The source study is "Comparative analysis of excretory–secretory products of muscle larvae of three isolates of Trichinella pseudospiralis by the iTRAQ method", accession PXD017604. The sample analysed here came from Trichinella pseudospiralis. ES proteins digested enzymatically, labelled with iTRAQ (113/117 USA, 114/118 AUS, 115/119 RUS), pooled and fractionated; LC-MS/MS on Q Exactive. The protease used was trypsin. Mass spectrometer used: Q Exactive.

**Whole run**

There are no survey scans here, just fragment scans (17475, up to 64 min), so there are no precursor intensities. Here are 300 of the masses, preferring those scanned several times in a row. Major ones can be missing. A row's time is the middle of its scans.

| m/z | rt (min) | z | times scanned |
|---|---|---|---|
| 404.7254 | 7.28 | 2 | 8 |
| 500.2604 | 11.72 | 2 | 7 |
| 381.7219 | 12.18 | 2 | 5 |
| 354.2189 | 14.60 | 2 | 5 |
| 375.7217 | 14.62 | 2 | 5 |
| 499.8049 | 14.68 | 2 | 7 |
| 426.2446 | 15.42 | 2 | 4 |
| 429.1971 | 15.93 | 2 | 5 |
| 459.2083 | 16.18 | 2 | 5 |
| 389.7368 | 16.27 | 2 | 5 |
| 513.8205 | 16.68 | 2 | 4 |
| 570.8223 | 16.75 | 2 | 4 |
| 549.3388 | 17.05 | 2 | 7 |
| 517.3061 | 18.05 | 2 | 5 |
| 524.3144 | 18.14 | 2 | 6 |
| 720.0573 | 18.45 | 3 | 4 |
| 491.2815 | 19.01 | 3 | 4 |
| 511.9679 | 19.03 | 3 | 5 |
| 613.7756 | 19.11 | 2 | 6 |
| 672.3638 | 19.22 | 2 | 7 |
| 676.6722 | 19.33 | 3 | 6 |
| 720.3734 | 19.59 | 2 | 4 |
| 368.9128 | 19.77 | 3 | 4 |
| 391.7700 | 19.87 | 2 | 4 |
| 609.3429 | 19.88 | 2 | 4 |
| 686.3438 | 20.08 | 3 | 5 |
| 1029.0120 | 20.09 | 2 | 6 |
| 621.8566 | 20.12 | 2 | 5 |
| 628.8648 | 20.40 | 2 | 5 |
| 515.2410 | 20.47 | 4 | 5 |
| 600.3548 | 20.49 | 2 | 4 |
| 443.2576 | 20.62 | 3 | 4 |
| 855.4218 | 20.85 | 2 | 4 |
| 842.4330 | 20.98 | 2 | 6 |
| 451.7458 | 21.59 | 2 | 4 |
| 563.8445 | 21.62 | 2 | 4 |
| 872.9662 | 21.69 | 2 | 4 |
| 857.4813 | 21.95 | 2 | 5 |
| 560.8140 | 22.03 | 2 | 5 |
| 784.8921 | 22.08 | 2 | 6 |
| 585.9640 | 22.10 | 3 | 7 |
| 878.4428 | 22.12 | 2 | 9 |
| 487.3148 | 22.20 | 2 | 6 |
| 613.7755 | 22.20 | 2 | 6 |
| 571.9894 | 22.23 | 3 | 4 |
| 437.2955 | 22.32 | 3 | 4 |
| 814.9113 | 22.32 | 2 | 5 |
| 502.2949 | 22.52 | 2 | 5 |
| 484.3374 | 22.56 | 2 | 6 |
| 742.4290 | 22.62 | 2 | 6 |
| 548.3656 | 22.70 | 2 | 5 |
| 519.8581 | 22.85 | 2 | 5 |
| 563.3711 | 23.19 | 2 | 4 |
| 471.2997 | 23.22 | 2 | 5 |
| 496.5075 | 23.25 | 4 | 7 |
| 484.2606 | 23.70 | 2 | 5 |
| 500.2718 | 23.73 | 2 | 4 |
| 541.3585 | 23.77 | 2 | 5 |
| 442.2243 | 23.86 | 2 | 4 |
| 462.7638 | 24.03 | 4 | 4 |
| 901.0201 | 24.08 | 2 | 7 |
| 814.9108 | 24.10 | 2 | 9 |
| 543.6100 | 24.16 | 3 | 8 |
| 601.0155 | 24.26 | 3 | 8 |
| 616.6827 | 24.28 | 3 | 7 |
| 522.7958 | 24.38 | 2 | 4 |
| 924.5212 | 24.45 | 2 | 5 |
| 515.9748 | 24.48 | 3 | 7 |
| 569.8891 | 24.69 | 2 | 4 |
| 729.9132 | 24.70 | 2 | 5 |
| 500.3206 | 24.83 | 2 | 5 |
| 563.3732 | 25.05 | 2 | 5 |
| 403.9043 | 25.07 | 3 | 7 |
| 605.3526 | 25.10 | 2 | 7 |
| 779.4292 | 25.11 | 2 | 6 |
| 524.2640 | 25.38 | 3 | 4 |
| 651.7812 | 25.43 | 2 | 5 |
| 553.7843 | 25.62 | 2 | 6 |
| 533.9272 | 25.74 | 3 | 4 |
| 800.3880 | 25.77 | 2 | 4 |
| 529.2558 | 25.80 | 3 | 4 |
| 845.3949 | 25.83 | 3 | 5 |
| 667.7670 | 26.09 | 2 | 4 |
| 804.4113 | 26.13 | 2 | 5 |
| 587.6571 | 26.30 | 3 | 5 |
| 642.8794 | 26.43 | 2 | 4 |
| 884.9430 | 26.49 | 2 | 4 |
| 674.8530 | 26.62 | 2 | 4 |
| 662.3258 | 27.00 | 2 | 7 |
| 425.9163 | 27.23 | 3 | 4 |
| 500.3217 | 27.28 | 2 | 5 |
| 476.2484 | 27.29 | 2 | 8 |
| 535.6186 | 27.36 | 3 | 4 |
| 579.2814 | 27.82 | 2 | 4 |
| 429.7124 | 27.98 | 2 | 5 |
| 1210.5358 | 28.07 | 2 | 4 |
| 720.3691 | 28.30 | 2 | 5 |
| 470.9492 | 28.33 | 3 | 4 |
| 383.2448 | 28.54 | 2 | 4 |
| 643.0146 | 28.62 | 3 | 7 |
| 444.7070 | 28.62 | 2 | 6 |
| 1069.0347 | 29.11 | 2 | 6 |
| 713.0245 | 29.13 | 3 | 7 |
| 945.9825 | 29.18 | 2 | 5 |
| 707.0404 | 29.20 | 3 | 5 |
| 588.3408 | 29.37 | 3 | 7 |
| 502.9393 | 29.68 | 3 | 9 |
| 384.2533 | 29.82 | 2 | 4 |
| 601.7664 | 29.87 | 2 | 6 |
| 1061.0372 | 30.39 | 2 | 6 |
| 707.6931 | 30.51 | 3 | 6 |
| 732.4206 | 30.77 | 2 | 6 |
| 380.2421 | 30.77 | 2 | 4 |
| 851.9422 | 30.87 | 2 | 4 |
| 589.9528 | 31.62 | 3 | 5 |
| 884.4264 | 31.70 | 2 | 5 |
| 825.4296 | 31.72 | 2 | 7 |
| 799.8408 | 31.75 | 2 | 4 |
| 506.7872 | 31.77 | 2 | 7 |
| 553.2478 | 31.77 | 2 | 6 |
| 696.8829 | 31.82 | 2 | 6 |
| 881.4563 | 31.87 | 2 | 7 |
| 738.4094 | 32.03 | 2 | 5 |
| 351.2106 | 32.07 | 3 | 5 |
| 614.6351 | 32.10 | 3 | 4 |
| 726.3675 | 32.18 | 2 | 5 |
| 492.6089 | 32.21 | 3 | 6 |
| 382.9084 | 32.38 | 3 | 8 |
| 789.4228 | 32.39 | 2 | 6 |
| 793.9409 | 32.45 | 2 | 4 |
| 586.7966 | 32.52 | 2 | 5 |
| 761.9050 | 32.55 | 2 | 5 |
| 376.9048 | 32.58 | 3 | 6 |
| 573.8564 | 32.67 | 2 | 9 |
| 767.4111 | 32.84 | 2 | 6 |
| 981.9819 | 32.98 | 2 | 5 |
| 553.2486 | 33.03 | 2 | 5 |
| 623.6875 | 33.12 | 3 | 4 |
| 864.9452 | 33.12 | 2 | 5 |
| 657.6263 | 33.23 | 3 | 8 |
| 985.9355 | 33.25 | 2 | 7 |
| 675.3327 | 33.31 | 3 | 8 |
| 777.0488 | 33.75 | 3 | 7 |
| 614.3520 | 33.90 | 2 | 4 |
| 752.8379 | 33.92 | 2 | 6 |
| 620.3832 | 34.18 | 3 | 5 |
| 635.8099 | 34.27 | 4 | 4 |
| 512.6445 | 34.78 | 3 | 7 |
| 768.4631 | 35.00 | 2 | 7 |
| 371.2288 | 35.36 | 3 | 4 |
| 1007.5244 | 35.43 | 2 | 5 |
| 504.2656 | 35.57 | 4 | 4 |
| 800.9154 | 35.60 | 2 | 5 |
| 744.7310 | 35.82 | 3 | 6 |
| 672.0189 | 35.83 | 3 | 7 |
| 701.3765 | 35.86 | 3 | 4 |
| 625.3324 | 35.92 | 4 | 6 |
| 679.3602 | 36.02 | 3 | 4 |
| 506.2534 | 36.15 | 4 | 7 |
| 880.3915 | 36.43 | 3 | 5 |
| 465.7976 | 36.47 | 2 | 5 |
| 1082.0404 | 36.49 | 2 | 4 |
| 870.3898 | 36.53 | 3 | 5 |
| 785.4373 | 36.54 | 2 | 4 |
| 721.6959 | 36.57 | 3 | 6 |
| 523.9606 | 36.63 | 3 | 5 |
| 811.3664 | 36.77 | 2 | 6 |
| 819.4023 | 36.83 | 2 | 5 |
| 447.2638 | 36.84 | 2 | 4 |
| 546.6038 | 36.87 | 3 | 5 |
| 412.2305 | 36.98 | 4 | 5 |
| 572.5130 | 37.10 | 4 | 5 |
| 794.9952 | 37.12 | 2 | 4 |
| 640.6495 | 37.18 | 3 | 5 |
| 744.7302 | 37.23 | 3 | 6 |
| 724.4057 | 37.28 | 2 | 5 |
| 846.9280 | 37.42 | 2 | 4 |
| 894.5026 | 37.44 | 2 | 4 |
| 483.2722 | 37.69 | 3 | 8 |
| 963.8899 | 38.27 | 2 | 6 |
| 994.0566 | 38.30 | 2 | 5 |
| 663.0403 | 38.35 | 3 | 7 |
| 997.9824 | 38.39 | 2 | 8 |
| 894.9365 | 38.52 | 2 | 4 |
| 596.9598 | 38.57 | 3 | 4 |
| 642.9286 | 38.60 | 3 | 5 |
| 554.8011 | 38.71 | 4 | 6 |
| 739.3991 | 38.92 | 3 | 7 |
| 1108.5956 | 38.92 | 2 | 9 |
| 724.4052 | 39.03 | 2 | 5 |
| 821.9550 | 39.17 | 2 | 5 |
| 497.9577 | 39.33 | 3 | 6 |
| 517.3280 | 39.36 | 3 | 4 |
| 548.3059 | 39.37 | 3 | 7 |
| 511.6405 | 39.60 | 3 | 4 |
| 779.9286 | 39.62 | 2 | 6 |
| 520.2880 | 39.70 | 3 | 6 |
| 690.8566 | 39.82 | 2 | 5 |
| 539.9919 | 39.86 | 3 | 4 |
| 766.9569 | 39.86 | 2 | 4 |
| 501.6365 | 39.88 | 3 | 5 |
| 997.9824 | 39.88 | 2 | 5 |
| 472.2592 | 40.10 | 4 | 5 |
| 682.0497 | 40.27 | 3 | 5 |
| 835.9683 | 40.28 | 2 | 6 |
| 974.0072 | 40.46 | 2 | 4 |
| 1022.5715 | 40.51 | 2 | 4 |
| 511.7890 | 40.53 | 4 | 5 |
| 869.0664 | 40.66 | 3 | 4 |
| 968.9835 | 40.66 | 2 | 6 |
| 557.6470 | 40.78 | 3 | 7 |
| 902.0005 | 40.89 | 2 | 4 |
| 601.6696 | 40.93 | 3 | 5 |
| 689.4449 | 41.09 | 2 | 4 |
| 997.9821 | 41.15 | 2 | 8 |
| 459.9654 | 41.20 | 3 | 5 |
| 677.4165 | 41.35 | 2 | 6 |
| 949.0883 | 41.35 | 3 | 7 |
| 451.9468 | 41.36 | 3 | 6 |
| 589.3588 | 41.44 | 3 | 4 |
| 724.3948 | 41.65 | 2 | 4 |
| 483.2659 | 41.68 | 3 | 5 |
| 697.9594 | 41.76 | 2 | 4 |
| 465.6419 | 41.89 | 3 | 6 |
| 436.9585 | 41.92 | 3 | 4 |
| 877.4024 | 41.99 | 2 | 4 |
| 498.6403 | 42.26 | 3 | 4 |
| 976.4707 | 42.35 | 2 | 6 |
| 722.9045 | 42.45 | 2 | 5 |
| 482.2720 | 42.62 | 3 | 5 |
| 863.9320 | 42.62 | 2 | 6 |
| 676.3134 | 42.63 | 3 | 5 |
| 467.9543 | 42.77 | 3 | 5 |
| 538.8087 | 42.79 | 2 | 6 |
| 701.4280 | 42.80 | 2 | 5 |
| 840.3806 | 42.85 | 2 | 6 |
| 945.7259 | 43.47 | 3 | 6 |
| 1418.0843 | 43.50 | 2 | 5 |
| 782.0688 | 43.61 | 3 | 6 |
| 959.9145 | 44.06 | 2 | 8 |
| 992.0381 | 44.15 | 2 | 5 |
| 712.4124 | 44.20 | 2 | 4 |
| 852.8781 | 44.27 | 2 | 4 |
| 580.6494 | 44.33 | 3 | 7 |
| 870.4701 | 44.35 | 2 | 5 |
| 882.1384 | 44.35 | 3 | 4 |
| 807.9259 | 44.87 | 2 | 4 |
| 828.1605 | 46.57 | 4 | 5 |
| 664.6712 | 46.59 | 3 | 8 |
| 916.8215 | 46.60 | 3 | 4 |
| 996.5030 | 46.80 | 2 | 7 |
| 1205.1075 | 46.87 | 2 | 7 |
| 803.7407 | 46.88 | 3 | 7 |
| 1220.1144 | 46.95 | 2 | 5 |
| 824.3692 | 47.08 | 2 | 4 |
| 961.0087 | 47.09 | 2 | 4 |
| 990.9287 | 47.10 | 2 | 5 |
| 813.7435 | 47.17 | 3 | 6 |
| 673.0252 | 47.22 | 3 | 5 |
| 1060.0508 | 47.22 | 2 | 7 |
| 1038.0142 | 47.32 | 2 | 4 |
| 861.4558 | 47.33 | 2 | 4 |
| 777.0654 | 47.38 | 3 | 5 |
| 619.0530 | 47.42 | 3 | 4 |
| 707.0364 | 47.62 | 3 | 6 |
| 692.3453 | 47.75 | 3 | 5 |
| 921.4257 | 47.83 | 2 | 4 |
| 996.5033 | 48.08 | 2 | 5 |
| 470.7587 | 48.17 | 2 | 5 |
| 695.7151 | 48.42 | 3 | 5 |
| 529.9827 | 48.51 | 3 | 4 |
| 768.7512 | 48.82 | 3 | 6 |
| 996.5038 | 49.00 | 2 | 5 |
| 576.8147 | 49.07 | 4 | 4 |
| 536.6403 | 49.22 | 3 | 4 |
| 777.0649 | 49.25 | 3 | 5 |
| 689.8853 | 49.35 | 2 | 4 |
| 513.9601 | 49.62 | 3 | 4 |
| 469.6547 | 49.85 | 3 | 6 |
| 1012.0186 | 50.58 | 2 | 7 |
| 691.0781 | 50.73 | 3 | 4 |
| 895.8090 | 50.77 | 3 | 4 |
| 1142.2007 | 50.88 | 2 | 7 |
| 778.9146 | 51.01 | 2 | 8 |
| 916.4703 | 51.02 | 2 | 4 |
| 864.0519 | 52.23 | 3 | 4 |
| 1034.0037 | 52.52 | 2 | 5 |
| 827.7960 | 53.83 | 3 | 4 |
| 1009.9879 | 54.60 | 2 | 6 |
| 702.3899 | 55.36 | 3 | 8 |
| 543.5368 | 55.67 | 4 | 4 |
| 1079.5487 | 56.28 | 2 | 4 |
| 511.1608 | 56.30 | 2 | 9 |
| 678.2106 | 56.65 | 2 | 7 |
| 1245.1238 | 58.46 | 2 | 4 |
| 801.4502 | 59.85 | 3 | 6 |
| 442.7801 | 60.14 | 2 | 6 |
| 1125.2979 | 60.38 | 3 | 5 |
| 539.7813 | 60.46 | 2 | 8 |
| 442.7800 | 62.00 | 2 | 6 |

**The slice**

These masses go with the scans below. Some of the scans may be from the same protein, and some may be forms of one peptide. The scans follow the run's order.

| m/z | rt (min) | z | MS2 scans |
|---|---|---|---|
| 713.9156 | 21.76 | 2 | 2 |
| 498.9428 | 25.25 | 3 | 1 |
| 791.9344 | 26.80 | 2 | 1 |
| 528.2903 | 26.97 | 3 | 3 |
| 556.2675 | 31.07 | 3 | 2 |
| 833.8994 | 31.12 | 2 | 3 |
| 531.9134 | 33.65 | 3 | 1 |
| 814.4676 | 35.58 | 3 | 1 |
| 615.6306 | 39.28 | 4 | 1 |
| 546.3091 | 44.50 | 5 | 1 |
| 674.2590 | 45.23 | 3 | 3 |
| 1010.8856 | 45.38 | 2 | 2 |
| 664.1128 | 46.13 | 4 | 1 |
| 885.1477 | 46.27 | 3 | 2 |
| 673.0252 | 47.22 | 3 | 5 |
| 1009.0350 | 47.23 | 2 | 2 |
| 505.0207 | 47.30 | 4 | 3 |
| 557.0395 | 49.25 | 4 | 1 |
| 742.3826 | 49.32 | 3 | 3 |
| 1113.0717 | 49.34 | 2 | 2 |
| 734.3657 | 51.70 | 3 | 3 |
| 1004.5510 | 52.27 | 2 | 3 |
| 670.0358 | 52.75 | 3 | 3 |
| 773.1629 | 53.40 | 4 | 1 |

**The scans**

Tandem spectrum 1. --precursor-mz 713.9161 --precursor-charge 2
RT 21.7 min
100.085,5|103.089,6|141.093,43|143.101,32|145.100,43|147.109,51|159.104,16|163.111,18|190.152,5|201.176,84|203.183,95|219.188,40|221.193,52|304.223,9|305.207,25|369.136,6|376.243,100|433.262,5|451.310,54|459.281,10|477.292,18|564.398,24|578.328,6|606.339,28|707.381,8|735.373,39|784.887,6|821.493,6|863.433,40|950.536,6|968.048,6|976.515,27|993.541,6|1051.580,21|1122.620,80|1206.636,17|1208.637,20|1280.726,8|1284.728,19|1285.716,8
Likeliest peptide: (+304.21)-ATEEQLK(+304.21)
How sure: very high
Also possible: none in contention
Source protein: Albumin (ALB, P02769, Bos taurus), a common contaminant
Fragment matches:
  305.207 cleaved tag
  376.243 b1
  451.310 y1
  459.281 b2-H2O
  477.292 b2
  564.398 y2
  606.339 b3
  707.381 a4
  735.373 b4
  821.493 y4
  863.433 b5
  950.536 y5
  976.515 b6
  1051.580 y6

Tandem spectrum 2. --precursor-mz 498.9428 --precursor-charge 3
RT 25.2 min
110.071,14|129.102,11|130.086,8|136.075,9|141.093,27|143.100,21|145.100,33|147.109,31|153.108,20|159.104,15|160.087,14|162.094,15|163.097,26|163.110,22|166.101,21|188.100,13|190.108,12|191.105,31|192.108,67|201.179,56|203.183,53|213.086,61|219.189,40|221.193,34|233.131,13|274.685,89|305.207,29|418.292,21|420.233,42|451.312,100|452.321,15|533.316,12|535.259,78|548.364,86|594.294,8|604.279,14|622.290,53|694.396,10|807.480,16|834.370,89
Likeliest peptide: (+304.21)-DDSPDLPK(+304.21)
How sure: very high
Also possible: none in contention
Source protein: Albumin (ALB, P02769, Bos taurus), a common contaminant
Fragment matches:
  213.086 internal PD
  274.685 y2^2
  305.207 cleaved tag
  420.233 b1
  451.312 y1
  535.259 b2
  548.364 y2
  594.294 a3
  604.279 b3-H2O
  622.290 b3
  834.370 b5

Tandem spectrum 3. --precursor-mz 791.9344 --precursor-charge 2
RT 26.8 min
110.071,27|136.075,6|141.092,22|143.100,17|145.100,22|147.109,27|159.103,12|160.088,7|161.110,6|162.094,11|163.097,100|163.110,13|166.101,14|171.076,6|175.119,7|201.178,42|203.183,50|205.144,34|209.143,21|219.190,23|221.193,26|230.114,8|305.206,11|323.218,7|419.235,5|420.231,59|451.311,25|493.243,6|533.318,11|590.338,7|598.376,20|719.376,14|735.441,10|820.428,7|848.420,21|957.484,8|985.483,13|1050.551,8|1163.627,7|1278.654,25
Likeliest peptide: (+304.21)-DLGEEHFK(+304.21)
How sure: very high
Also possible: none in contention
Source protein: Albumin (ALB, P02769, Bos taurus), a common contaminant
Fragment matches:
  110.071 H immonium
  420.231 b1
  451.311 y1
  493.243 b6^2
  533.318 b2
  590.338 b3
  598.376 y2
  719.376 b4
  735.441 y3
  820.428 a5
  848.420 b5
  957.484 a6
  985.483 b6
  1050.551 y6
  1163.627 y7

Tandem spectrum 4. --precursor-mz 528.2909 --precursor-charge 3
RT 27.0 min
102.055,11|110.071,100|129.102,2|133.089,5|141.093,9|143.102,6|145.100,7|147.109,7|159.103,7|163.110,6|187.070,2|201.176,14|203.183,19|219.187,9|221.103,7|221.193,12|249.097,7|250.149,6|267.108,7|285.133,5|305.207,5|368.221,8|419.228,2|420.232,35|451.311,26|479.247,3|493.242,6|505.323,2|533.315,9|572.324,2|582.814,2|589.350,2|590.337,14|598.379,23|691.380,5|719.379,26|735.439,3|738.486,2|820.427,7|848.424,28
Same neutral mass as scan 3, in a different charge state and at about the same time. Recurring here: scan 3's b2, b3, b4, b5, b6^2, y1, y2 and y3.
Likeliest peptide: (+304.21)-DLGEEHFK(+304.21)
How sure: very high
Also possible: none in contention
Source protein: Albumin (ALB, P02769, Bos taurus), a common contaminant
Fragment matches:
  102.055 E immonium
  110.071 H immonium
  187.070 internal GE
  285.133 internal HF
  305.207 cleaved tag
  368.221 y3^2
  420.232 b1
  451.311 y1
  493.242 b6^2
  505.323 a2
  533.315 b2
  572.324 b3-H2O
  590.337 b3
  598.379 y2
  691.380 a4
  719.379 b4
  735.439 y3
  820.427 a5
  848.424 b5

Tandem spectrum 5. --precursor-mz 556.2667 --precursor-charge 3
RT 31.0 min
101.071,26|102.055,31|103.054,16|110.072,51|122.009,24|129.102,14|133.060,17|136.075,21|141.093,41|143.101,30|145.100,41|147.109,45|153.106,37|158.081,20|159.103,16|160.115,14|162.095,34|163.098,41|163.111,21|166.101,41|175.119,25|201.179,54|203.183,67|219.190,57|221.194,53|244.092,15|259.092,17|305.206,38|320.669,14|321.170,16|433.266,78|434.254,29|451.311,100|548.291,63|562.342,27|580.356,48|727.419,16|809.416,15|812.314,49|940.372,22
Likeliest peptide: (+304.21)-QN(+0.98)C(+45.99)DQFEK(+304.21)
How sure: high
Also possible: none in contention
Source protein: Albumin (ALB, P02769, Bos taurus), a common contaminant
Fragment matches:
  101.071 Q immonium
  102.055 E immonium
  433.266 b1
  451.311 y1
  548.291 b2
  562.342 y2-H2O
  580.356 y2
  727.419 y3
  812.314 b4
  940.372 b5

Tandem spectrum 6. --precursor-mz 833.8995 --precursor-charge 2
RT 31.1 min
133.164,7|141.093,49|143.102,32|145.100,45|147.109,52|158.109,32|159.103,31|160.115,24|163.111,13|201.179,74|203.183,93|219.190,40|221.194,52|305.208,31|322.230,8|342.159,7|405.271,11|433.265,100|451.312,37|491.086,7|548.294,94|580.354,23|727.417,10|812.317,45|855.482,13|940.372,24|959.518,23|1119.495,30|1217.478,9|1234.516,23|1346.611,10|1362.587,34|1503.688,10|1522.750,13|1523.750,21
Same neutral mass as scan 5, in a different charge state and at about the same time. The peaks in common include that scan's b1, b2, b4, b5, y1, y2 and y3.
Likeliest peptide: (+304.21)-QN(+0.98)C(+45.99)DQFEK(+304.21)
How sure: very high
Also possible: none in contention
Source protein: Albumin (ALB, P02769, Bos taurus), a common contaminant
Fragment matches:
  305.208 cleaved tag
  405.271 a1
  433.265 b1
  451.312 y1
  548.294 b2
  580.354 y2
  727.417 y3
  812.317 b4
  855.482 y4
  940.372 b5
  1119.495 y6
  1217.478 y7-NH3
  1234.516 y7

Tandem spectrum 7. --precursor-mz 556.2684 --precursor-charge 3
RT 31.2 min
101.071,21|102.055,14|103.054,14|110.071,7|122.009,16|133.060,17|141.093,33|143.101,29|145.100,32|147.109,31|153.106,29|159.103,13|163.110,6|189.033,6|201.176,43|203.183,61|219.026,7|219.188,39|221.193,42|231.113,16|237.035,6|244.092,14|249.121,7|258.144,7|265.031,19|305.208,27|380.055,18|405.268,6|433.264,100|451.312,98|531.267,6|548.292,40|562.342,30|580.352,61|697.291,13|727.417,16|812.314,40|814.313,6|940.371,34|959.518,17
Same neutral mass as scan 6, in a different charge state and at about the same time. Shared peaks include scan 6's b1, b2, b4, b5, y1, y2 and y3.
Likeliest peptide: (+304.21)-QN(+0.98)C(+45.99)DQFEK(+304.21)
How sure: very high
Also possible: none in contention
Source protein: Albumin (ALB, P02769, Bos taurus), a common contaminant
Fragment matches:
  101.071 Q immonium
  102.055 E immonium
  237.035 internal N(+0.98)C(+45.99)-CO
  244.092 internal DQ
  265.031 internal N(+0.98)C(+45.99)
  305.208 cleaved tag
  380.055 internal N(+0.98)C(+45.99)D
  405.268 a1
  433.264 b1
  451.312 y1
  531.267 b2-NH3
  548.292 b2
  562.342 y2-H2O
  580.352 y2
  697.291 b3
  727.417 y3
  812.314 b4
  940.371 b5

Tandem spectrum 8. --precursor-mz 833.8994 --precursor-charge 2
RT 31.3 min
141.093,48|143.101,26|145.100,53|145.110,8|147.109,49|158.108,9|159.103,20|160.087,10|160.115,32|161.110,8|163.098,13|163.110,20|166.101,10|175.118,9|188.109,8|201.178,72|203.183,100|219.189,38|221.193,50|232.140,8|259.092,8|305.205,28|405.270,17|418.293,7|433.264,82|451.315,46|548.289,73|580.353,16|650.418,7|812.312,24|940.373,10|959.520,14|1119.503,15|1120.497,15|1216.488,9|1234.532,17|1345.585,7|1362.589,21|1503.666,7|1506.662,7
The same precursor as scan 6 and at about the same time. Recurring here: scan 6's b1, b2, b4, b5, y1, y2, y6 and y7.
Likeliest peptide: (+304.21)-QN(+0.98)C(+45.99)DQFEK(+304.21)
How sure: very high
Also possible: none in contention
Source protein: Albumin (ALB, P02769, Bos taurus), a common contaminant
Fragment matches:
  405.270 a1
  433.264 b1
  451.315 y1
  548.289 b2
  580.353 y2
  812.312 b4
  940.373 b5
  1119.503 y6
  1120.497 y6 iso1
  1216.488 b7
  1234.532 y7

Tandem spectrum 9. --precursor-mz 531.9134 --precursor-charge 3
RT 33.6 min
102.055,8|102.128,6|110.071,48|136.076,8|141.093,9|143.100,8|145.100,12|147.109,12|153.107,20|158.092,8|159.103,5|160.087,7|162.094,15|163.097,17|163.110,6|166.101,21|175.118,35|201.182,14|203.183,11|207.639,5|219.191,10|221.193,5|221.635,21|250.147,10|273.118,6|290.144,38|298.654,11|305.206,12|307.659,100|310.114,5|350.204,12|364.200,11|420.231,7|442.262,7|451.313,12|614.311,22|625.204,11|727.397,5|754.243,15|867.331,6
Likeliest peptide: (+304.21)-HGDLLEC(+45.99)ADDR
How sure: very high
Also possible: none in contention
Source protein: Albumin (ALB, P02769, Bos taurus), a common contaminant
Fragment matches:
  102.055 E immonium
  110.071 H immonium
  158.092 y1-NH3
  175.118 y1
  221.635 b1^2
  250.147 b2^2
  273.118 y2-NH3
  290.144 y2
  298.654 b3-H2O^2
  307.659 b3^2
  364.200 b4^2
  442.262 b1
  614.311 b3
  625.204 y5
  727.397 b4
  754.243 y6
  867.331 y7

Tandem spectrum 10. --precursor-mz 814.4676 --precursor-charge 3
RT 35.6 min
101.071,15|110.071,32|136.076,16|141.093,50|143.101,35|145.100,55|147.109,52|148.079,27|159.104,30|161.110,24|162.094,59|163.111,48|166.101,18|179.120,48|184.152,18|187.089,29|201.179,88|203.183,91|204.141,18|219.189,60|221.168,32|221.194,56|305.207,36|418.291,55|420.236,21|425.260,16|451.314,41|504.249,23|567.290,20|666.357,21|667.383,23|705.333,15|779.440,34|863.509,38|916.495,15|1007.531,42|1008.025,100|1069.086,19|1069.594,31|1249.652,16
Likeliest peptide: (+304.21)-LC(+45.99)VLHEK(+304.21)TPVSEK(+304.21)
How sure: very high
Also possible: none in contention
Source protein: Albumin (ALB, P02769, Bos taurus), a common contaminant
Fragment matches:
  110.071 H immonium
  418.291 b1
  451.314 y1
  567.290 b2
  666.357 b3
  667.383 y3
  779.440 b4
  863.509 y5
  916.495 b5

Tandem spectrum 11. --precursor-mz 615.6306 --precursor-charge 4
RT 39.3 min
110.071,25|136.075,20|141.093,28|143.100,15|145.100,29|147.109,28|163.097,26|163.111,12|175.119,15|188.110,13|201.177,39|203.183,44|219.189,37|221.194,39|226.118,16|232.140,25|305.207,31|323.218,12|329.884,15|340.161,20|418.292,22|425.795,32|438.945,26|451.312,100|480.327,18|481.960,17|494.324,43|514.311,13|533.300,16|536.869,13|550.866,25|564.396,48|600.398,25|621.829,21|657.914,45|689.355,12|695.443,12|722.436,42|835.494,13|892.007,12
Likeliest peptide: (+304.21)-LK(+304.21)HLVDEPQNLIK(+304.21)
How sure: very high
Also possible: none in contention
Source protein: Albumin (ALB, P02769, Bos taurus), a common contaminant
Fragment matches:
  110.071 H immonium
  226.118 internal PQ
  305.207 cleaved tag
  329.884 b3^3
  418.292 b1
  425.795 b2^2
  438.945 b6^3
  451.312 y1
  481.960 b7^3
  494.324 b3^2
  514.311 b8^3
  550.866 b4^2
  564.396 y2
  600.398 b5^2
  657.914 b6^2
  722.436 b7^2
  892.007 b10^2

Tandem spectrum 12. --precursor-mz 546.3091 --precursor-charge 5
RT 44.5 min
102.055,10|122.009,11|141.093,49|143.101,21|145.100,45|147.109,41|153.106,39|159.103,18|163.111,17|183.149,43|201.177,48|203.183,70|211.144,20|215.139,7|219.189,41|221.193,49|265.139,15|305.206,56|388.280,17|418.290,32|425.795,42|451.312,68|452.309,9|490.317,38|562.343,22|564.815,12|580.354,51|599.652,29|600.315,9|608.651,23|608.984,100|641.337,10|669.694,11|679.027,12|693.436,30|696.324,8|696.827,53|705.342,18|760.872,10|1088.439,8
Likeliest peptide: (+304.21)-LK(+304.21)EC(+45.99)C(+45.99)DK(+304.21)PLLEK(+304.21)
How sure: very high
Also possible: none in contention
Source protein: Albumin (ALB, P02769, Bos taurus), a common contaminant
Fragment matches:
  102.055 E immonium
  305.206 cleaved tag
  418.290 b1
  425.795 b2^2
  451.312 y1
  490.317 b3^2
  562.343 y2-H2O
  564.815 b4^2
  580.354 y2
  608.984 b7^3
  641.337 b8^3
  679.027 b9^3
  693.436 y3
  696.827 b6^2

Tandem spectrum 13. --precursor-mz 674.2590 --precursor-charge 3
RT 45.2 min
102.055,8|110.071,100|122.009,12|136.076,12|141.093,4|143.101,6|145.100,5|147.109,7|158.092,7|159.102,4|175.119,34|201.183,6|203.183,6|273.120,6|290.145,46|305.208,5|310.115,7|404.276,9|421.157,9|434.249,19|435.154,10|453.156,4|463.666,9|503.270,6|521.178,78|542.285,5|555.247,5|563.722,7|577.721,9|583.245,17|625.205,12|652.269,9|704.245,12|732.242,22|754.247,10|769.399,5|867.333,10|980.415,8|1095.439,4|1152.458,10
Relative to scan 9, this peptide measures about 427.04 Da heavier. Recurring here: scan 9's y1, y2, y5, y6 and y7. Shifted by that mass, divided by the ion's charge: that scan's b1^2 to 435.154 (b4^2 here), b2^2 to 463.666 (b5^2 here), b3^2 to 521.178 (b6^2 here), b4^2 to 577.721 (b7^2 here).
Likeliest peptide: (+304.21)-EC(+45.99)C(+45.99)HGDLLEC(+45.99)ADDR
How sure: very high
Also possible: none in contention
Source protein: Albumin (ALB, P02769, Bos taurus), a common contaminant
Fragment matches:
  102.055 E immonium
  110.071 H immonium
  158.092 y1-NH3
  175.119 y1
  273.120 y2-NH3
  290.145 y2
  310.115 internal HGD
  434.249 b1
  435.154 b4^2
  463.666 b5^2
  521.178 b6^2
  555.247 a2
  577.721 b7^2
  583.245 b2
  625.205 y5
  704.245 a3
  732.242 b3
  754.247 y6
  867.333 y7
  980.415 y8
  1095.439 y9
  1152.458 y10

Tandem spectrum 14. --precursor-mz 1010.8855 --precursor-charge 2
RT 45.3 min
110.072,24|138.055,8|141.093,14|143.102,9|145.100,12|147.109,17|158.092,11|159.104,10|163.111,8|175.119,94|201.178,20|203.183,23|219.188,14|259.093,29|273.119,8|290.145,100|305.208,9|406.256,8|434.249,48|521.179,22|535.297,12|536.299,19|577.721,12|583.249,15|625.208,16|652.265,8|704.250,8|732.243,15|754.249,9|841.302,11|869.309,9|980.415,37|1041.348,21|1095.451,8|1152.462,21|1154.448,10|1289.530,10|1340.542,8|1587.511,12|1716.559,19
The same neutral mass as scan 13, in a different charge state and at about the same time. The peaks in common include that scan's b7^2, y1, y2, y5, y6, y8, y9 and y10.
Likeliest peptide: (+304.21)-EC(+45.99)C(+45.99)HGDLLEC(+45.99)ADDR
How sure: very high
Also possible: none in contention
Source protein: Albumin (ALB, P02769, Bos taurus), a common contaminant
Fragment matches:
  110.072 H immonium
  158.092 y1-NH3
  175.119 y1
  273.119 y2-NH3
  290.145 y2
  406.256 a1
  434.249 b1
  577.721 b7^2
  583.249 b2
  625.208 y5
  704.250 a3
  732.243 b3
  754.249 y6
  869.309 b4
  980.415 y8
  1041.348 b6
  1095.451 y9
  1152.462 y10
  1154.448 b7
  1289.530 y11
  1587.511 y13

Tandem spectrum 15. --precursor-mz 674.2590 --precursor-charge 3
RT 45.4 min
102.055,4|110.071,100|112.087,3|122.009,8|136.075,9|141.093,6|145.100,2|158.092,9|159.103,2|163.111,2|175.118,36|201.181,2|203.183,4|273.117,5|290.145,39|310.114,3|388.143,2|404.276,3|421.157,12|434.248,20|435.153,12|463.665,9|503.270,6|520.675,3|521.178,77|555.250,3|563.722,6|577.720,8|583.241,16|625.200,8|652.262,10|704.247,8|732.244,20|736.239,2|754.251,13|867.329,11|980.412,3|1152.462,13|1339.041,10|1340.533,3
Same precursor as scan 13 and at about the same time. Recurring here: that scan's b7^2, y1, y2, y5, y6, y7, y8 and y10.
Likeliest peptide: (+304.21)-EC(+45.99)C(+45.99)HGDLLEC(+45.99)ADDR
How sure: very high
Also possible: none in contention
Source protein: Albumin (ALB, P02769, Bos taurus), a common contaminant
Fragment matches:
  102.055 E immonium
  110.071 H immonium
  112.087 R-NH3 immonium
  158.092 y1-NH3
  175.118 y1
  273.117 y2-NH3
  290.145 y2
  310.114 internal HGD
  388.143 y3-NH3
  434.248 b1
  435.153 b4^2
  463.665 b5^2
  521.178 b6^2
  555.250 a2
  577.720 b7^2
  583.241 b2
  625.200 y5
  704.247 a3
  732.244 b3
  736.239 y6-H2O
  754.251 y6
  867.329 y7
  980.412 y8
  1152.462 y10

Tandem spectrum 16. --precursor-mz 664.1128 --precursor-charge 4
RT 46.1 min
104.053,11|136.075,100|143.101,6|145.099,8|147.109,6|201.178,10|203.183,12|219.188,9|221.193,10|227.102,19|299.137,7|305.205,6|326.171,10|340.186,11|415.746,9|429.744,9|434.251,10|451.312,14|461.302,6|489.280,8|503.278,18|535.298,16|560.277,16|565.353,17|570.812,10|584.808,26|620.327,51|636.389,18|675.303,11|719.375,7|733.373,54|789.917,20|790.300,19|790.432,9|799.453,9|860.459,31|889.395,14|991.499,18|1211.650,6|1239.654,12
Likeliest peptide: (+304.21)-RHPYFYAPELLYYANK(+304.21)
How sure: very high
Also possible: none in contention
Source protein: Albumin (ALB, P02769, Bos taurus), a common contaminant
Fragment matches:
  136.075 Y immonium
  227.102 internal PE
  340.186 internal PEL
  429.744 b4^2
  451.312 y1
  503.278 b5^2
  565.353 y2
  584.808 b6^2
  620.327 b7^2
  636.389 y3
  733.373 b9^2
  789.917 b10^2
  799.453 y4
  1211.650 a7
  1239.654 b7

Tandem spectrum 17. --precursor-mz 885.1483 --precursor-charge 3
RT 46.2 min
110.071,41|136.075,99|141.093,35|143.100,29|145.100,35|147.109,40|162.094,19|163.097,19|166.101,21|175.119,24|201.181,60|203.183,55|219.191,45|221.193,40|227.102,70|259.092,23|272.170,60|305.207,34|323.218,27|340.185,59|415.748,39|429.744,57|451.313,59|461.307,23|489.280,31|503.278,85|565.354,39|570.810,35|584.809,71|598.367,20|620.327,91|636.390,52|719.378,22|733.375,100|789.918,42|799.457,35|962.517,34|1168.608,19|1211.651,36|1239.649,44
Same neutral mass as scan 16, at another charge and at about the same time. Recurring here: that scan's b7, b7^2, b9^2, b10^2, y1, y2, y3 and y4.
Likeliest peptide: (+304.21)-RHPYFYAPELLYYANK(+304.21)
How sure: very high
Also possible: none in contention
Source protein: Albumin (ALB, P02769, Bos taurus), a common contaminant
Fragment matches:
  110.071 H immonium
  136.075 Y immonium
  227.102 internal PE
  340.185 internal PEL
  429.744 b4^2
  451.313 y1
  461.307 b1
  503.278 b5^2
  565.354 y2
  584.809 b6^2
  598.367 b2
  620.327 b7^2
  636.390 y3
  733.375 b9^2
  789.918 b10^2
  799.457 y4
  962.517 y5
  1168.608 b6
  1211.651 a7
  1239.649 b7

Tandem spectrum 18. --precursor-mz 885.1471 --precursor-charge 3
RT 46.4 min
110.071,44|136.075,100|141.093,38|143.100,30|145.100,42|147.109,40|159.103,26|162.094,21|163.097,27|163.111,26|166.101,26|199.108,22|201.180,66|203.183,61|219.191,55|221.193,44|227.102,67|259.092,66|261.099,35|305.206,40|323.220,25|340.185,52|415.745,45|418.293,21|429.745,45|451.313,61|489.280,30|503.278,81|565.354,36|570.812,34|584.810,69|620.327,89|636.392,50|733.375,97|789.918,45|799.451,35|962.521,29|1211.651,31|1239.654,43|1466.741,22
Same neutral mass as scan 16, in a different charge state and at about the same time. Shared peaks include that scan's b7, b7^2, b9^2, b10^2, y1, y2, y3 and y4.
Likeliest peptide: (+304.21)-RHPYFYAPELLYYANK(+304.21)
How sure: very high
Also possible: none in contention
Source protein: Albumin (ALB, P02769, Bos taurus), a common contaminant
Fragment matches:
  110.071 H immonium
  136.075 Y immonium
  199.108 internal PE-CO
  227.102 internal PE
  340.185 internal PEL
  429.745 b4^2
  451.313 y1
  503.278 b5^2
  565.354 y2
  584.810 b6^2
  620.327 b7^2
  636.392 y3
  733.375 b9^2
  789.918 b10^2
  799.451 y4
  962.521 y5
  1211.651 a7
  1239.654 b7

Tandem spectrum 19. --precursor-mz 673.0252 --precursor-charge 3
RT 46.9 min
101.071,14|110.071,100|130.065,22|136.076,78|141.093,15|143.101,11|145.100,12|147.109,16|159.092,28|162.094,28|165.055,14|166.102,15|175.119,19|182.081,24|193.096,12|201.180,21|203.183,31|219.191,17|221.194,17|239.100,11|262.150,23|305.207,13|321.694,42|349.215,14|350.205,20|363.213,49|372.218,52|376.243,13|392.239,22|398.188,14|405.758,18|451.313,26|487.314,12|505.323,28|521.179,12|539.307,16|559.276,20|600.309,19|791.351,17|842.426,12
Likeliest peptide: (+304.21)-SLHTLFGDELC(+45.99)K(+304.21)
How sure: very high
Also possible: none in contention
Source protein: Albumin (ALB, P02769, Bos taurus), a common contaminant
Fragment matches:
  110.071 H immonium
  305.207 cleaved tag
  321.694 b3^2
  363.213 b4-H2O^2
  372.218 b4^2
  392.239 b1
  451.313 y1
  487.314 b2-H2O
  505.323 b2
  600.309 y2
  842.426 y4

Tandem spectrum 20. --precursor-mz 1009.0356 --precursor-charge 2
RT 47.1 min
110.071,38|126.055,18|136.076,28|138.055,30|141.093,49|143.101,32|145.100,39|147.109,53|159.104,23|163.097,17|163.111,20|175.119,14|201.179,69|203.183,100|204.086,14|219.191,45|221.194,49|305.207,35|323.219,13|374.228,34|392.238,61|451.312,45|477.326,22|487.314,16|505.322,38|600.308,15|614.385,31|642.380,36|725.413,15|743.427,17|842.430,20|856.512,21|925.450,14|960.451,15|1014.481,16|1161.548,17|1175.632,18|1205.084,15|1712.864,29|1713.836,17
Same neutral mass as scan 19, in a different charge state and at about the same time. The peaks in common include that scan's b1, b2, y1, y2 and y4.
Likeliest peptide: (+304.21)-SLHTLFGDELC(+45.99)K(+304.21)
How sure: very high
Also possible: none in contention
Source protein: Albumin (ALB, P02769, Bos taurus), a common contaminant
Fragment matches:
  110.071 H immonium
  305.207 cleaved tag
  392.238 b1
  451.312 y1
  477.326 a2
  487.314 b2-H2O
  505.322 b2
  600.308 y2
  614.385 a3
  642.380 b3
  725.413 b4-H2O
  743.427 b4
  842.430 y4
  856.512 b5
  1014.481 y6
  1161.548 y7
  1175.632 b8

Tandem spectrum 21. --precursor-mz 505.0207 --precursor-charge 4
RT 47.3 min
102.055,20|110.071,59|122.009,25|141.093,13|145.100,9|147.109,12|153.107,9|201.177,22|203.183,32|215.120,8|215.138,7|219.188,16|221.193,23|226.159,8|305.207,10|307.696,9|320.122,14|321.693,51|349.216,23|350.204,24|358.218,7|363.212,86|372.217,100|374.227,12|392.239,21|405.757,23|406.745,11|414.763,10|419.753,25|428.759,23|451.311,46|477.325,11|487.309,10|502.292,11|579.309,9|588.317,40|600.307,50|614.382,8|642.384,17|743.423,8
The same neutral mass as scan 19, in a different charge state and at about the same time. Shared peaks include that scan's b1, b3^2, b4^2, y1 and y2.
Likeliest peptide: (+304.21)-SLHTLFGDELC(+45.99)K(+304.21)
How sure: very high
Also possible: none in contention
Source protein: Albumin (ALB, P02769, Bos taurus), a common contaminant
Fragment matches:
  102.055 E immonium
  110.071 H immonium
  215.138 internal TL
  226.159 y1^2
  305.207 cleaved tag
  320.122 internal FGD
  321.693 b3^2
  363.212 b4-H2O^2
  372.217 b4^2
  392.239 b1
  419.753 b5-H2O^2
  428.759 b5^2
  451.311 y1
  477.325 a2
  487.309 b2-H2O
  502.292 b6^2
  579.309 b8-H2O^2
  588.317 b8^2
  600.307 y2
  614.382 a3
  642.384 b3
  743.423 b4

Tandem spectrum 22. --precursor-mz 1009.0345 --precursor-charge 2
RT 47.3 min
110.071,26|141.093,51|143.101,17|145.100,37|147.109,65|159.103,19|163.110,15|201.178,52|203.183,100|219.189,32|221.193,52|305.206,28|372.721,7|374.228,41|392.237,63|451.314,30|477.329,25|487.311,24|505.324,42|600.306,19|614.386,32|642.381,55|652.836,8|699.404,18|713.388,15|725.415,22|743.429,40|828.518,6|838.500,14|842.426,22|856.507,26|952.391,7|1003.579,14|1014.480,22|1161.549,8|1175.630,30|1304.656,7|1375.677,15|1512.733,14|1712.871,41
The same neutral mass as scan 19, in a different charge state and at about the same time. Shared peaks include that scan's b1, b2, y1, y2 and y4.
Likeliest peptide: (+304.21)-SLHTLFGDELC(+45.99)K(+304.21)
How sure: very high
Also possible: none in contention
Source protein: Albumin (ALB, P02769, Bos taurus), a common contaminant
Fragment matches:
  110.071 H immonium
  392.237 b1
  451.314 y1
  477.329 a2
  487.311 b2-H2O
  505.324 b2
  600.306 y2
  614.386 a3
  642.381 b3
  652.836 b9^2
  713.388 y3
  725.415 b4-H2O
  743.429 b4
  828.518 a5
  838.500 b5-H2O
  842.426 y4
  856.507 b5
  1003.579 b6
  1014.480 y6
  1161.549 y7
  1175.630 b8
  1304.656 b9
  1375.677 y9
  1512.733 y10

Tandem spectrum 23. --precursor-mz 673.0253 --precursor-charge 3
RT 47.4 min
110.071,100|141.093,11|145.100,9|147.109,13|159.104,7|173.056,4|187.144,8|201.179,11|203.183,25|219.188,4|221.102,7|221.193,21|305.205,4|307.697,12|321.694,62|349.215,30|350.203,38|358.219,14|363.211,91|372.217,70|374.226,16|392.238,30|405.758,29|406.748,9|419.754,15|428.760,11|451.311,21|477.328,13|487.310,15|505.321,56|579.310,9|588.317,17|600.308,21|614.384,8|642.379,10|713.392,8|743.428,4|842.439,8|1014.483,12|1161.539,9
The same precursor as scan 19. The peaks in common include scan 19's b1, b2, b3^2, b4^2, y1, y2 and y4.
Likeliest peptide: (+304.21)-SLHTLFGDELC(+45.99)K(+304.21)
How sure: very high
Also possible: none in contention
Source protein: Albumin (ALB, P02769, Bos taurus), a common contaminant
Fragment matches:
  110.071 H immonium
  173.056 internal GD
  321.694 b3^2
  363.211 b4-H2O^2
  372.217 b4^2
  392.238 b1
  419.754 b5-H2O^2
  428.760 b5^2
  451.311 y1
  477.328 a2
  487.310 b2-H2O
  505.321 b2
  579.310 b8-H2O^2
  588.317 b8^2
  600.308 y2
  614.384 a3
  642.379 b3
  713.392 y3
  743.428 b4
  842.439 y4
  1014.483 y6
  1161.539 y7

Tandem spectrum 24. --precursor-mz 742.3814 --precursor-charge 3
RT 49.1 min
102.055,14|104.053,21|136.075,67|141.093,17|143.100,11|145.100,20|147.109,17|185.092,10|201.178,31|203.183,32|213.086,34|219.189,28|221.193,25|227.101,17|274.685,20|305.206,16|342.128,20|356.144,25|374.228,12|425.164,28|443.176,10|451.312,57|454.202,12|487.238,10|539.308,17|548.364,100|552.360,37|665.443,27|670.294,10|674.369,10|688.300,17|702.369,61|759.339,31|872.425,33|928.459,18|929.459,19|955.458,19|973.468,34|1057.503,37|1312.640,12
Likeliest peptide: (+304.21)-C(+45.99)FSALTPDETYVPK(+304.21)
How sure: very high
Also possible: none in contention
Source protein: Albumin (ALB, P02769, Bos taurus), a common contaminant
Fragment matches:
  102.055 E immonium
  136.075 Y immonium
  274.685 y2^2
  305.206 cleaved tag
  342.128 internal PDE
  451.312 y1
  454.202 b1
  548.364 y2
  670.294 b3-H2O
  688.300 b3
  759.339 b4
  872.425 b5
  955.458 b6-H2O
  973.468 b6

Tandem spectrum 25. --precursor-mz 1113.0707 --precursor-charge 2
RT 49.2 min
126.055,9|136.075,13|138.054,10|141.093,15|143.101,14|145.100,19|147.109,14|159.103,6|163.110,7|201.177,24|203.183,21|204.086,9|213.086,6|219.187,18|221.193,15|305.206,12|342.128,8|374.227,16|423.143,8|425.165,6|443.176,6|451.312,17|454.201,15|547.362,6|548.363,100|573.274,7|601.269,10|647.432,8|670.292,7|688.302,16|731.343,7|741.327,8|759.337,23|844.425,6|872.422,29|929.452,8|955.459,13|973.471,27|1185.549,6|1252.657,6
The same neutral mass as scan 24, in a different charge state and at about the same time. The peaks in common include that scan's b1, b3, b4, b5, b6, y1 and y2.
Likeliest peptide: (+304.21)-C(+45.99)FSALTPDETYVPK(+304.21)
How sure: very high
Also possible: none in contention
Source protein: Albumin (ALB, P02769, Bos taurus), a common contaminant
Fragment matches:
  136.075 Y immonium
  213.086 internal PD
  305.206 cleaved tag
  342.128 internal PDE
  451.312 y1
  454.201 b1
  548.363 y2
  573.274 a2
  601.269 b2
  647.432 y3
  670.292 b3-H2O
  688.302 b3
  731.343 a4
  741.327 b4-H2O
  759.337 b4
  844.425 a5
  872.422 b5
  955.459 b6-H2O
  973.471 b6
  1185.549 b8
  1252.657 y8

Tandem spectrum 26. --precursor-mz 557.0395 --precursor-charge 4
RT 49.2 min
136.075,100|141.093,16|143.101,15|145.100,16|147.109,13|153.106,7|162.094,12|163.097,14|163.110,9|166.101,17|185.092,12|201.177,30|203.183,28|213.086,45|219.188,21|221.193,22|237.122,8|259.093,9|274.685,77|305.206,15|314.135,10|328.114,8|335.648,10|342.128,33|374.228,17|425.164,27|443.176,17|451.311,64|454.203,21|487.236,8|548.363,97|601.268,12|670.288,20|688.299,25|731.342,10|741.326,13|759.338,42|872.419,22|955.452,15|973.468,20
Same neutral mass as scan 25, at another charge and at about the same time. Recurring here: scan 25's b1, b2, b3, b4, b5, b6, y1 and y2.
Likeliest peptide: (+304.21)-C(+45.99)FSALTPDETYVPK(+304.21)
How sure: very high
Also possible: none in contention
Source protein: Albumin (ALB, P02769, Bos taurus), a common contaminant
Fragment matches:
  136.075 Y immonium
  213.086 internal PD
  274.685 y2^2
  305.206 cleaved tag
  451.311 y1
  454.203 b1
  548.363 y2
  601.268 b2
  670.288 b3-H2O
  688.299 b3
  731.342 a4
  741.326 b4-H2O
  759.338 b4
  872.419 b5
  955.452 b6-H2O
  973.468 b6

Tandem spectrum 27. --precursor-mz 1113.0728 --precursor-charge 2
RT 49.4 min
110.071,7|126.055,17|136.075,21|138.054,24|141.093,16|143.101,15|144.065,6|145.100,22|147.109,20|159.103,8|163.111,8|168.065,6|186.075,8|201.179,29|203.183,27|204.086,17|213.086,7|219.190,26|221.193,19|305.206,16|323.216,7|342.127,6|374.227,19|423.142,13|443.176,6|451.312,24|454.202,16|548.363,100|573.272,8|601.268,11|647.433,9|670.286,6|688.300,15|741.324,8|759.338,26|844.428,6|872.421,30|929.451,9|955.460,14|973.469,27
Same neutral mass as scan 26, at another charge and at about the same time. Shared peaks include scan 26's b1, b2, b3, b4, b5, b6, y1 and y2.
Likeliest peptide: (+304.21)-C(+45.99)FSALTPDETYVPK(+304.21)
How sure: very high
Also possible: none in contention
Source protein: Albumin (ALB, P02769, Bos taurus), a common contaminant
Fragment matches:
  136.075 Y immonium
  305.206 cleaved tag
  342.127 internal PDE
  451.312 y1
  454.202 b1
  548.363 y2
  573.272 a2
  601.268 b2
  647.433 y3
  670.286 b3-H2O
  688.300 b3
  741.324 b4-H2O
  759.338 b4
  844.428 a5
  872.421 b5
  955.460 b6-H2O
  973.469 b6

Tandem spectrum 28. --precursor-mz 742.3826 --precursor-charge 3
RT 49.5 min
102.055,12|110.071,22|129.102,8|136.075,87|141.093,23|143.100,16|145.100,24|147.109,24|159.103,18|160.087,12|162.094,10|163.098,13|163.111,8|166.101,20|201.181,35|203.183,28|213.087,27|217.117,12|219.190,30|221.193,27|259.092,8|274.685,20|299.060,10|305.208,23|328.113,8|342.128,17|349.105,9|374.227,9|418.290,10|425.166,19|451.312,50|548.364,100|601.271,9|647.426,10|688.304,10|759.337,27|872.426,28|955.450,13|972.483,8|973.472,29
Same neutral mass as scan 25, at another charge and at about the same time. The peaks in common include that scan's b2, b3, b4, b5, b6, y1, y2 and y3.
Likeliest peptide: (+304.21)-C(+45.99)FSALTPDETYVPK(+304.21)
How sure: very high
Also possible: none in contention
Source protein: Albumin (ALB, P02769, Bos taurus), a common contaminant
Fragment matches:
  102.055 E immonium
  136.075 Y immonium
  213.087 internal PD
  274.685 y2^2
  305.208 cleaved tag
  342.128 internal PDE
  451.312 y1
  548.364 y2
  601.271 b2
  647.426 y3
  688.304 b3
  759.337 b4
  872.426 b5
  955.450 b6-H2O
  973.472 b6

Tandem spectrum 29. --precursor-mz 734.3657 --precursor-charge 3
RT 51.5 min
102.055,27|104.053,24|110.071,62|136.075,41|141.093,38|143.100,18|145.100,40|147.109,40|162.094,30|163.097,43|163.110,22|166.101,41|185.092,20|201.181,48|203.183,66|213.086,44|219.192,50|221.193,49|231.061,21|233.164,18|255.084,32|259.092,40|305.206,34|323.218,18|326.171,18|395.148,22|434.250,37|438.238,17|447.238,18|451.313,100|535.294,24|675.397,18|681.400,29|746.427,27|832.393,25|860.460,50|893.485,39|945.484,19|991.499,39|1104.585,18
Likeliest peptide: LFTFHADIC(+45.99)TLPDTEK(+304.21)
How sure: moderate
Also possible: none in contention
Source protein: Albumin (ALB, P02769, Bos taurus), a common contaminant, if the peptide is right
Fragment matches:
  102.055 E immonium
  110.071 H immonium
  233.164 a2
  326.171 internal LPD
  438.238 y5-H2O^2
  447.238 y5^2
  451.313 y1
  681.400 y3
  832.393 b7
  893.485 y5
  945.484 b8

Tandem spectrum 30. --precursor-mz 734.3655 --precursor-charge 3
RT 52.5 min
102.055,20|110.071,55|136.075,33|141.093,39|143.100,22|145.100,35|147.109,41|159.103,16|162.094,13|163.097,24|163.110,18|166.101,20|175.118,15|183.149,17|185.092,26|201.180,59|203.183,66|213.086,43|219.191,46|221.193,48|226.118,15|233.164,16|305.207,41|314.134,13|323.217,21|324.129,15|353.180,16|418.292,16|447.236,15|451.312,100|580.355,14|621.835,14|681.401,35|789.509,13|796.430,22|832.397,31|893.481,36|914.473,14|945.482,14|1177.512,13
Likeliest peptide: LFTFHADIC(+45.99)TLPDTEK(+304.21)
How sure: high
Also possible: none in contention
Source protein: Albumin (ALB, P02769, Bos taurus), a common contaminant
Fragment matches:
  102.055 E immonium
  110.071 H immonium
  233.164 a2
  314.134 internal PDT
  324.129 internal HAD
  447.236 y5^2
  451.312 y1
  580.355 y2
  681.401 y3
  796.430 y4
  832.397 b7
  893.481 y5
  945.482 b8
  1177.512 b10-H2O

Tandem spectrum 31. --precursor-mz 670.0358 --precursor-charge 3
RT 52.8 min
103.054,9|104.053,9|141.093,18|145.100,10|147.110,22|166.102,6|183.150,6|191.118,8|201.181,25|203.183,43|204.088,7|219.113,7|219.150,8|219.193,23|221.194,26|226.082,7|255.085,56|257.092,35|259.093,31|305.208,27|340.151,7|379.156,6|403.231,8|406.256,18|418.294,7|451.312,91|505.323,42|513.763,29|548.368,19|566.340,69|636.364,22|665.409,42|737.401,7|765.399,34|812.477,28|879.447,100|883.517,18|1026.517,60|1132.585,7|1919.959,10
Likeliest peptide: (+304.21)-TVMENFVAFVDK(+304.21)
How sure: very high
Also possible: none in contention
Source protein: Albumin (ALB, P02769, Bos taurus), a common contaminant
Fragment matches:
  104.053 M immonium
  219.113 internal AF
  305.208 cleaved tag
  406.256 b1
  451.312 y1
  505.323 b2
  566.340 y2
  636.364 b3
  665.409 y3
  765.399 b4
  812.477 y4
  879.447 b5
  883.517 y5
  1026.517 b6

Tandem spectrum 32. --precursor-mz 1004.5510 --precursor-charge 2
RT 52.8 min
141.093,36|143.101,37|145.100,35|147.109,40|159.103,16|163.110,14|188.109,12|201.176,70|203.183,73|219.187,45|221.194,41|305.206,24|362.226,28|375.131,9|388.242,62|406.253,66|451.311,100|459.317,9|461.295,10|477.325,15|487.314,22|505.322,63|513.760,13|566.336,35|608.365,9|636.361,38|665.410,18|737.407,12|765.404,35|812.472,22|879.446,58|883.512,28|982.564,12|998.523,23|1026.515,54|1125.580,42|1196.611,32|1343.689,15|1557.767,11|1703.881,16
The same neutral mass as scan 31, in a different charge state and at about the same time. Shared peaks include scan 31's b4, b5, b6, y1, y2, y3, y4 and y5.
Likeliest peptide: (+304.21)-TVMENFVAFVDK(+304.21)
How sure: very high
Also possible: none in contention
Source protein: Albumin (ALB, P02769, Bos taurus), a common contaminant
Fragment matches:
  305.206 cleaved tag
  375.131 internal MEN
  406.253 b1
  451.311 y1
  477.325 a2
  487.314 b2-H2O
  505.322 b2
  566.336 y2
  608.365 a3
  636.361 b3
  665.410 y3
  737.407 a4
  765.404 b4
  812.472 y4
  879.446 b5
  883.512 y5
  982.564 y6
  998.523 a6
  1026.515 b6
  1125.580 b7
  1196.611 b8
  1343.689 b9
  1557.767 b11

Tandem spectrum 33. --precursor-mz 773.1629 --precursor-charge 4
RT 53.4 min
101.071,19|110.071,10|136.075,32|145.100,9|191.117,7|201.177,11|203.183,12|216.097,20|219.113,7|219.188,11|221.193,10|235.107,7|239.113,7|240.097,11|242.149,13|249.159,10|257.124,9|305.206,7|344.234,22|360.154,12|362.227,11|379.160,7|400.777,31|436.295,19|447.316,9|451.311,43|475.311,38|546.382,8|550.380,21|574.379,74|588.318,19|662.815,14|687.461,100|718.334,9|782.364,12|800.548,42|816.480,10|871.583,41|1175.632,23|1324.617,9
Likeliest peptide: (+304.21)-GLVLIAFSQYLQQC(+45.99)PFDEHVK(+304.21)
How sure: very high
Also possible: none in contention
Source protein: Albumin (ALB, P02769, Bos taurus), a common contaminant
Fragment matches:
  101.071 Q immonium
  110.071 H immonium
  136.075 Y immonium
  216.097 internal SQ
  235.107 internal FS
  242.149 internal LQ
  257.124 internal QQ
  305.206 cleaved tag
  362.227 b1
  447.316 a2
  451.311 y1
  475.311 b2
  546.382 a3
  550.380 y2
  574.379 b3
  588.318 y7^2
  662.815 y8^2
  687.461 b4
  718.334 y9-NH3^2
  782.364 y10-NH3^2
  800.548 b5
  816.480 y4
  871.583 b6
  1175.632 y7
  1324.617 y8

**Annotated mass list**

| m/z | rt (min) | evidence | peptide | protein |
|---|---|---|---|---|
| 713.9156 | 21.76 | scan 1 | (+304.21)-ATEEQLK(+304.21) | ALB of Bos taurus, a contaminant |
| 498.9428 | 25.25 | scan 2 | (+304.21)-DDSPDLPK(+304.21) | ALB of Bos taurus, a contaminant |
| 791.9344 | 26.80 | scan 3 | (+304.21)-DLGEEHFK(+304.21) | ALB of Bos taurus, a contaminant |
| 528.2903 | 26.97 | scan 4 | (+304.21)-DLGEEHFK(+304.21) | ALB of Bos taurus, a contaminant |
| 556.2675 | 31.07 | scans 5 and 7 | (+304.21)-QN(+0.98)C(+45.99)DQFEK(+304.21) | ALB of Bos taurus, a contaminant |
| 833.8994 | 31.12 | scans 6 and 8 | (+304.21)-QN(+0.98)C(+45.99)DQFEK(+304.21) | ALB of Bos taurus, a contaminant |
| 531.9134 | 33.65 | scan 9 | (+304.21)-HGDLLEC(+45.99)ADDR | ALB of Bos taurus, a contaminant |
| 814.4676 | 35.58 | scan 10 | (+304.21)-LC(+45.99)VLHEK(+304.21)TPVSEK(+304.21) | ALB of Bos taurus, a contaminant |
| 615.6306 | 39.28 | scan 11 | (+304.21)-LK(+304.21)HLVDEPQNLIK(+304.21) | ALB of Bos taurus, a contaminant |
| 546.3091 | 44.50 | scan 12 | (+304.21)-LK(+304.21)EC(+45.99)C(+45.99)DK(+304.21)PLLEK(+304.21) | ALB of Bos taurus, a contaminant |
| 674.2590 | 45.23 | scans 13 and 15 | (+304.21)-EC(+45.99)C(+45.99)HGDLLEC(+45.99)ADDR | ALB of Bos taurus, a contaminant |
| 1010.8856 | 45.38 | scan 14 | (+304.21)-EC(+45.99)C(+45.99)HGDLLEC(+45.99)ADDR | ALB of Bos taurus, a contaminant |
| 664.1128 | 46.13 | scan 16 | (+304.21)-RHPYFYAPELLYYANK(+304.21) | ALB of Bos taurus, a contaminant |
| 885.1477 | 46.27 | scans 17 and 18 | (+304.21)-RHPYFYAPELLYYANK(+304.21) | ALB of Bos taurus, a contaminant |
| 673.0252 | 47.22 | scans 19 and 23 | (+304.21)-SLHTLFGDELC(+45.99)K(+304.21) | ALB of Bos taurus, a contaminant |
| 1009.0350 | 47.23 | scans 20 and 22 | (+304.21)-SLHTLFGDELC(+45.99)K(+304.21) | ALB of Bos taurus, a contaminant |
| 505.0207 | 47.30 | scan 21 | (+304.21)-SLHTLFGDELC(+45.99)K(+304.21) | ALB of Bos taurus, a contaminant |
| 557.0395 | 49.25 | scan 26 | (+304.21)-C(+45.99)FSALTPDETYVPK(+304.21) | ALB of Bos taurus, a contaminant |
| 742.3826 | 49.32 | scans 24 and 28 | (+304.21)-C(+45.99)FSALTPDETYVPK(+304.21) | ALB of Bos taurus, a contaminant |
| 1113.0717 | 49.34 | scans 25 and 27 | (+304.21)-C(+45.99)FSALTPDETYVPK(+304.21) | ALB of Bos taurus, a contaminant |
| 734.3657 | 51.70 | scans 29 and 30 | LFTFHADIC(+45.99)TLPDTEK(+304.21) | ALB of Bos taurus, a contaminant |
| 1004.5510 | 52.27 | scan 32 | (+304.21)-TVMENFVAFVDK(+304.21) | ALB of Bos taurus, a contaminant |
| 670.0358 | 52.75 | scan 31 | (+304.21)-TVMENFVAFVDK(+304.21) | ALB of Bos taurus, a contaminant |
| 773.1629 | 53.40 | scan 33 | (+304.21)-GLVLIAFSQYLQQC(+45.99)PFDEHVK(+304.21) | ALB of Bos taurus, a contaminant |

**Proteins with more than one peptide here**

- Scans 1, 2, 3, 4, 5, 6, 7, 8, 9, 10, 11, 12, 13, 14, 15, 16, 17, 18, 19, 20, 21, 22, 23, 24, 25, 26, 27, 28, 30, 31, 32 and 33: 15 peptides of Albumin (ALB, P02769, Bos taurus), a common contaminant. These scans cover residues 37-65, 89-100, 131-138, 168-183, 267-280, 298-309, 400-420, 483-495, 510-523, 529-544 and 562-580 of its 607 residues. Scan 29 may belong here too.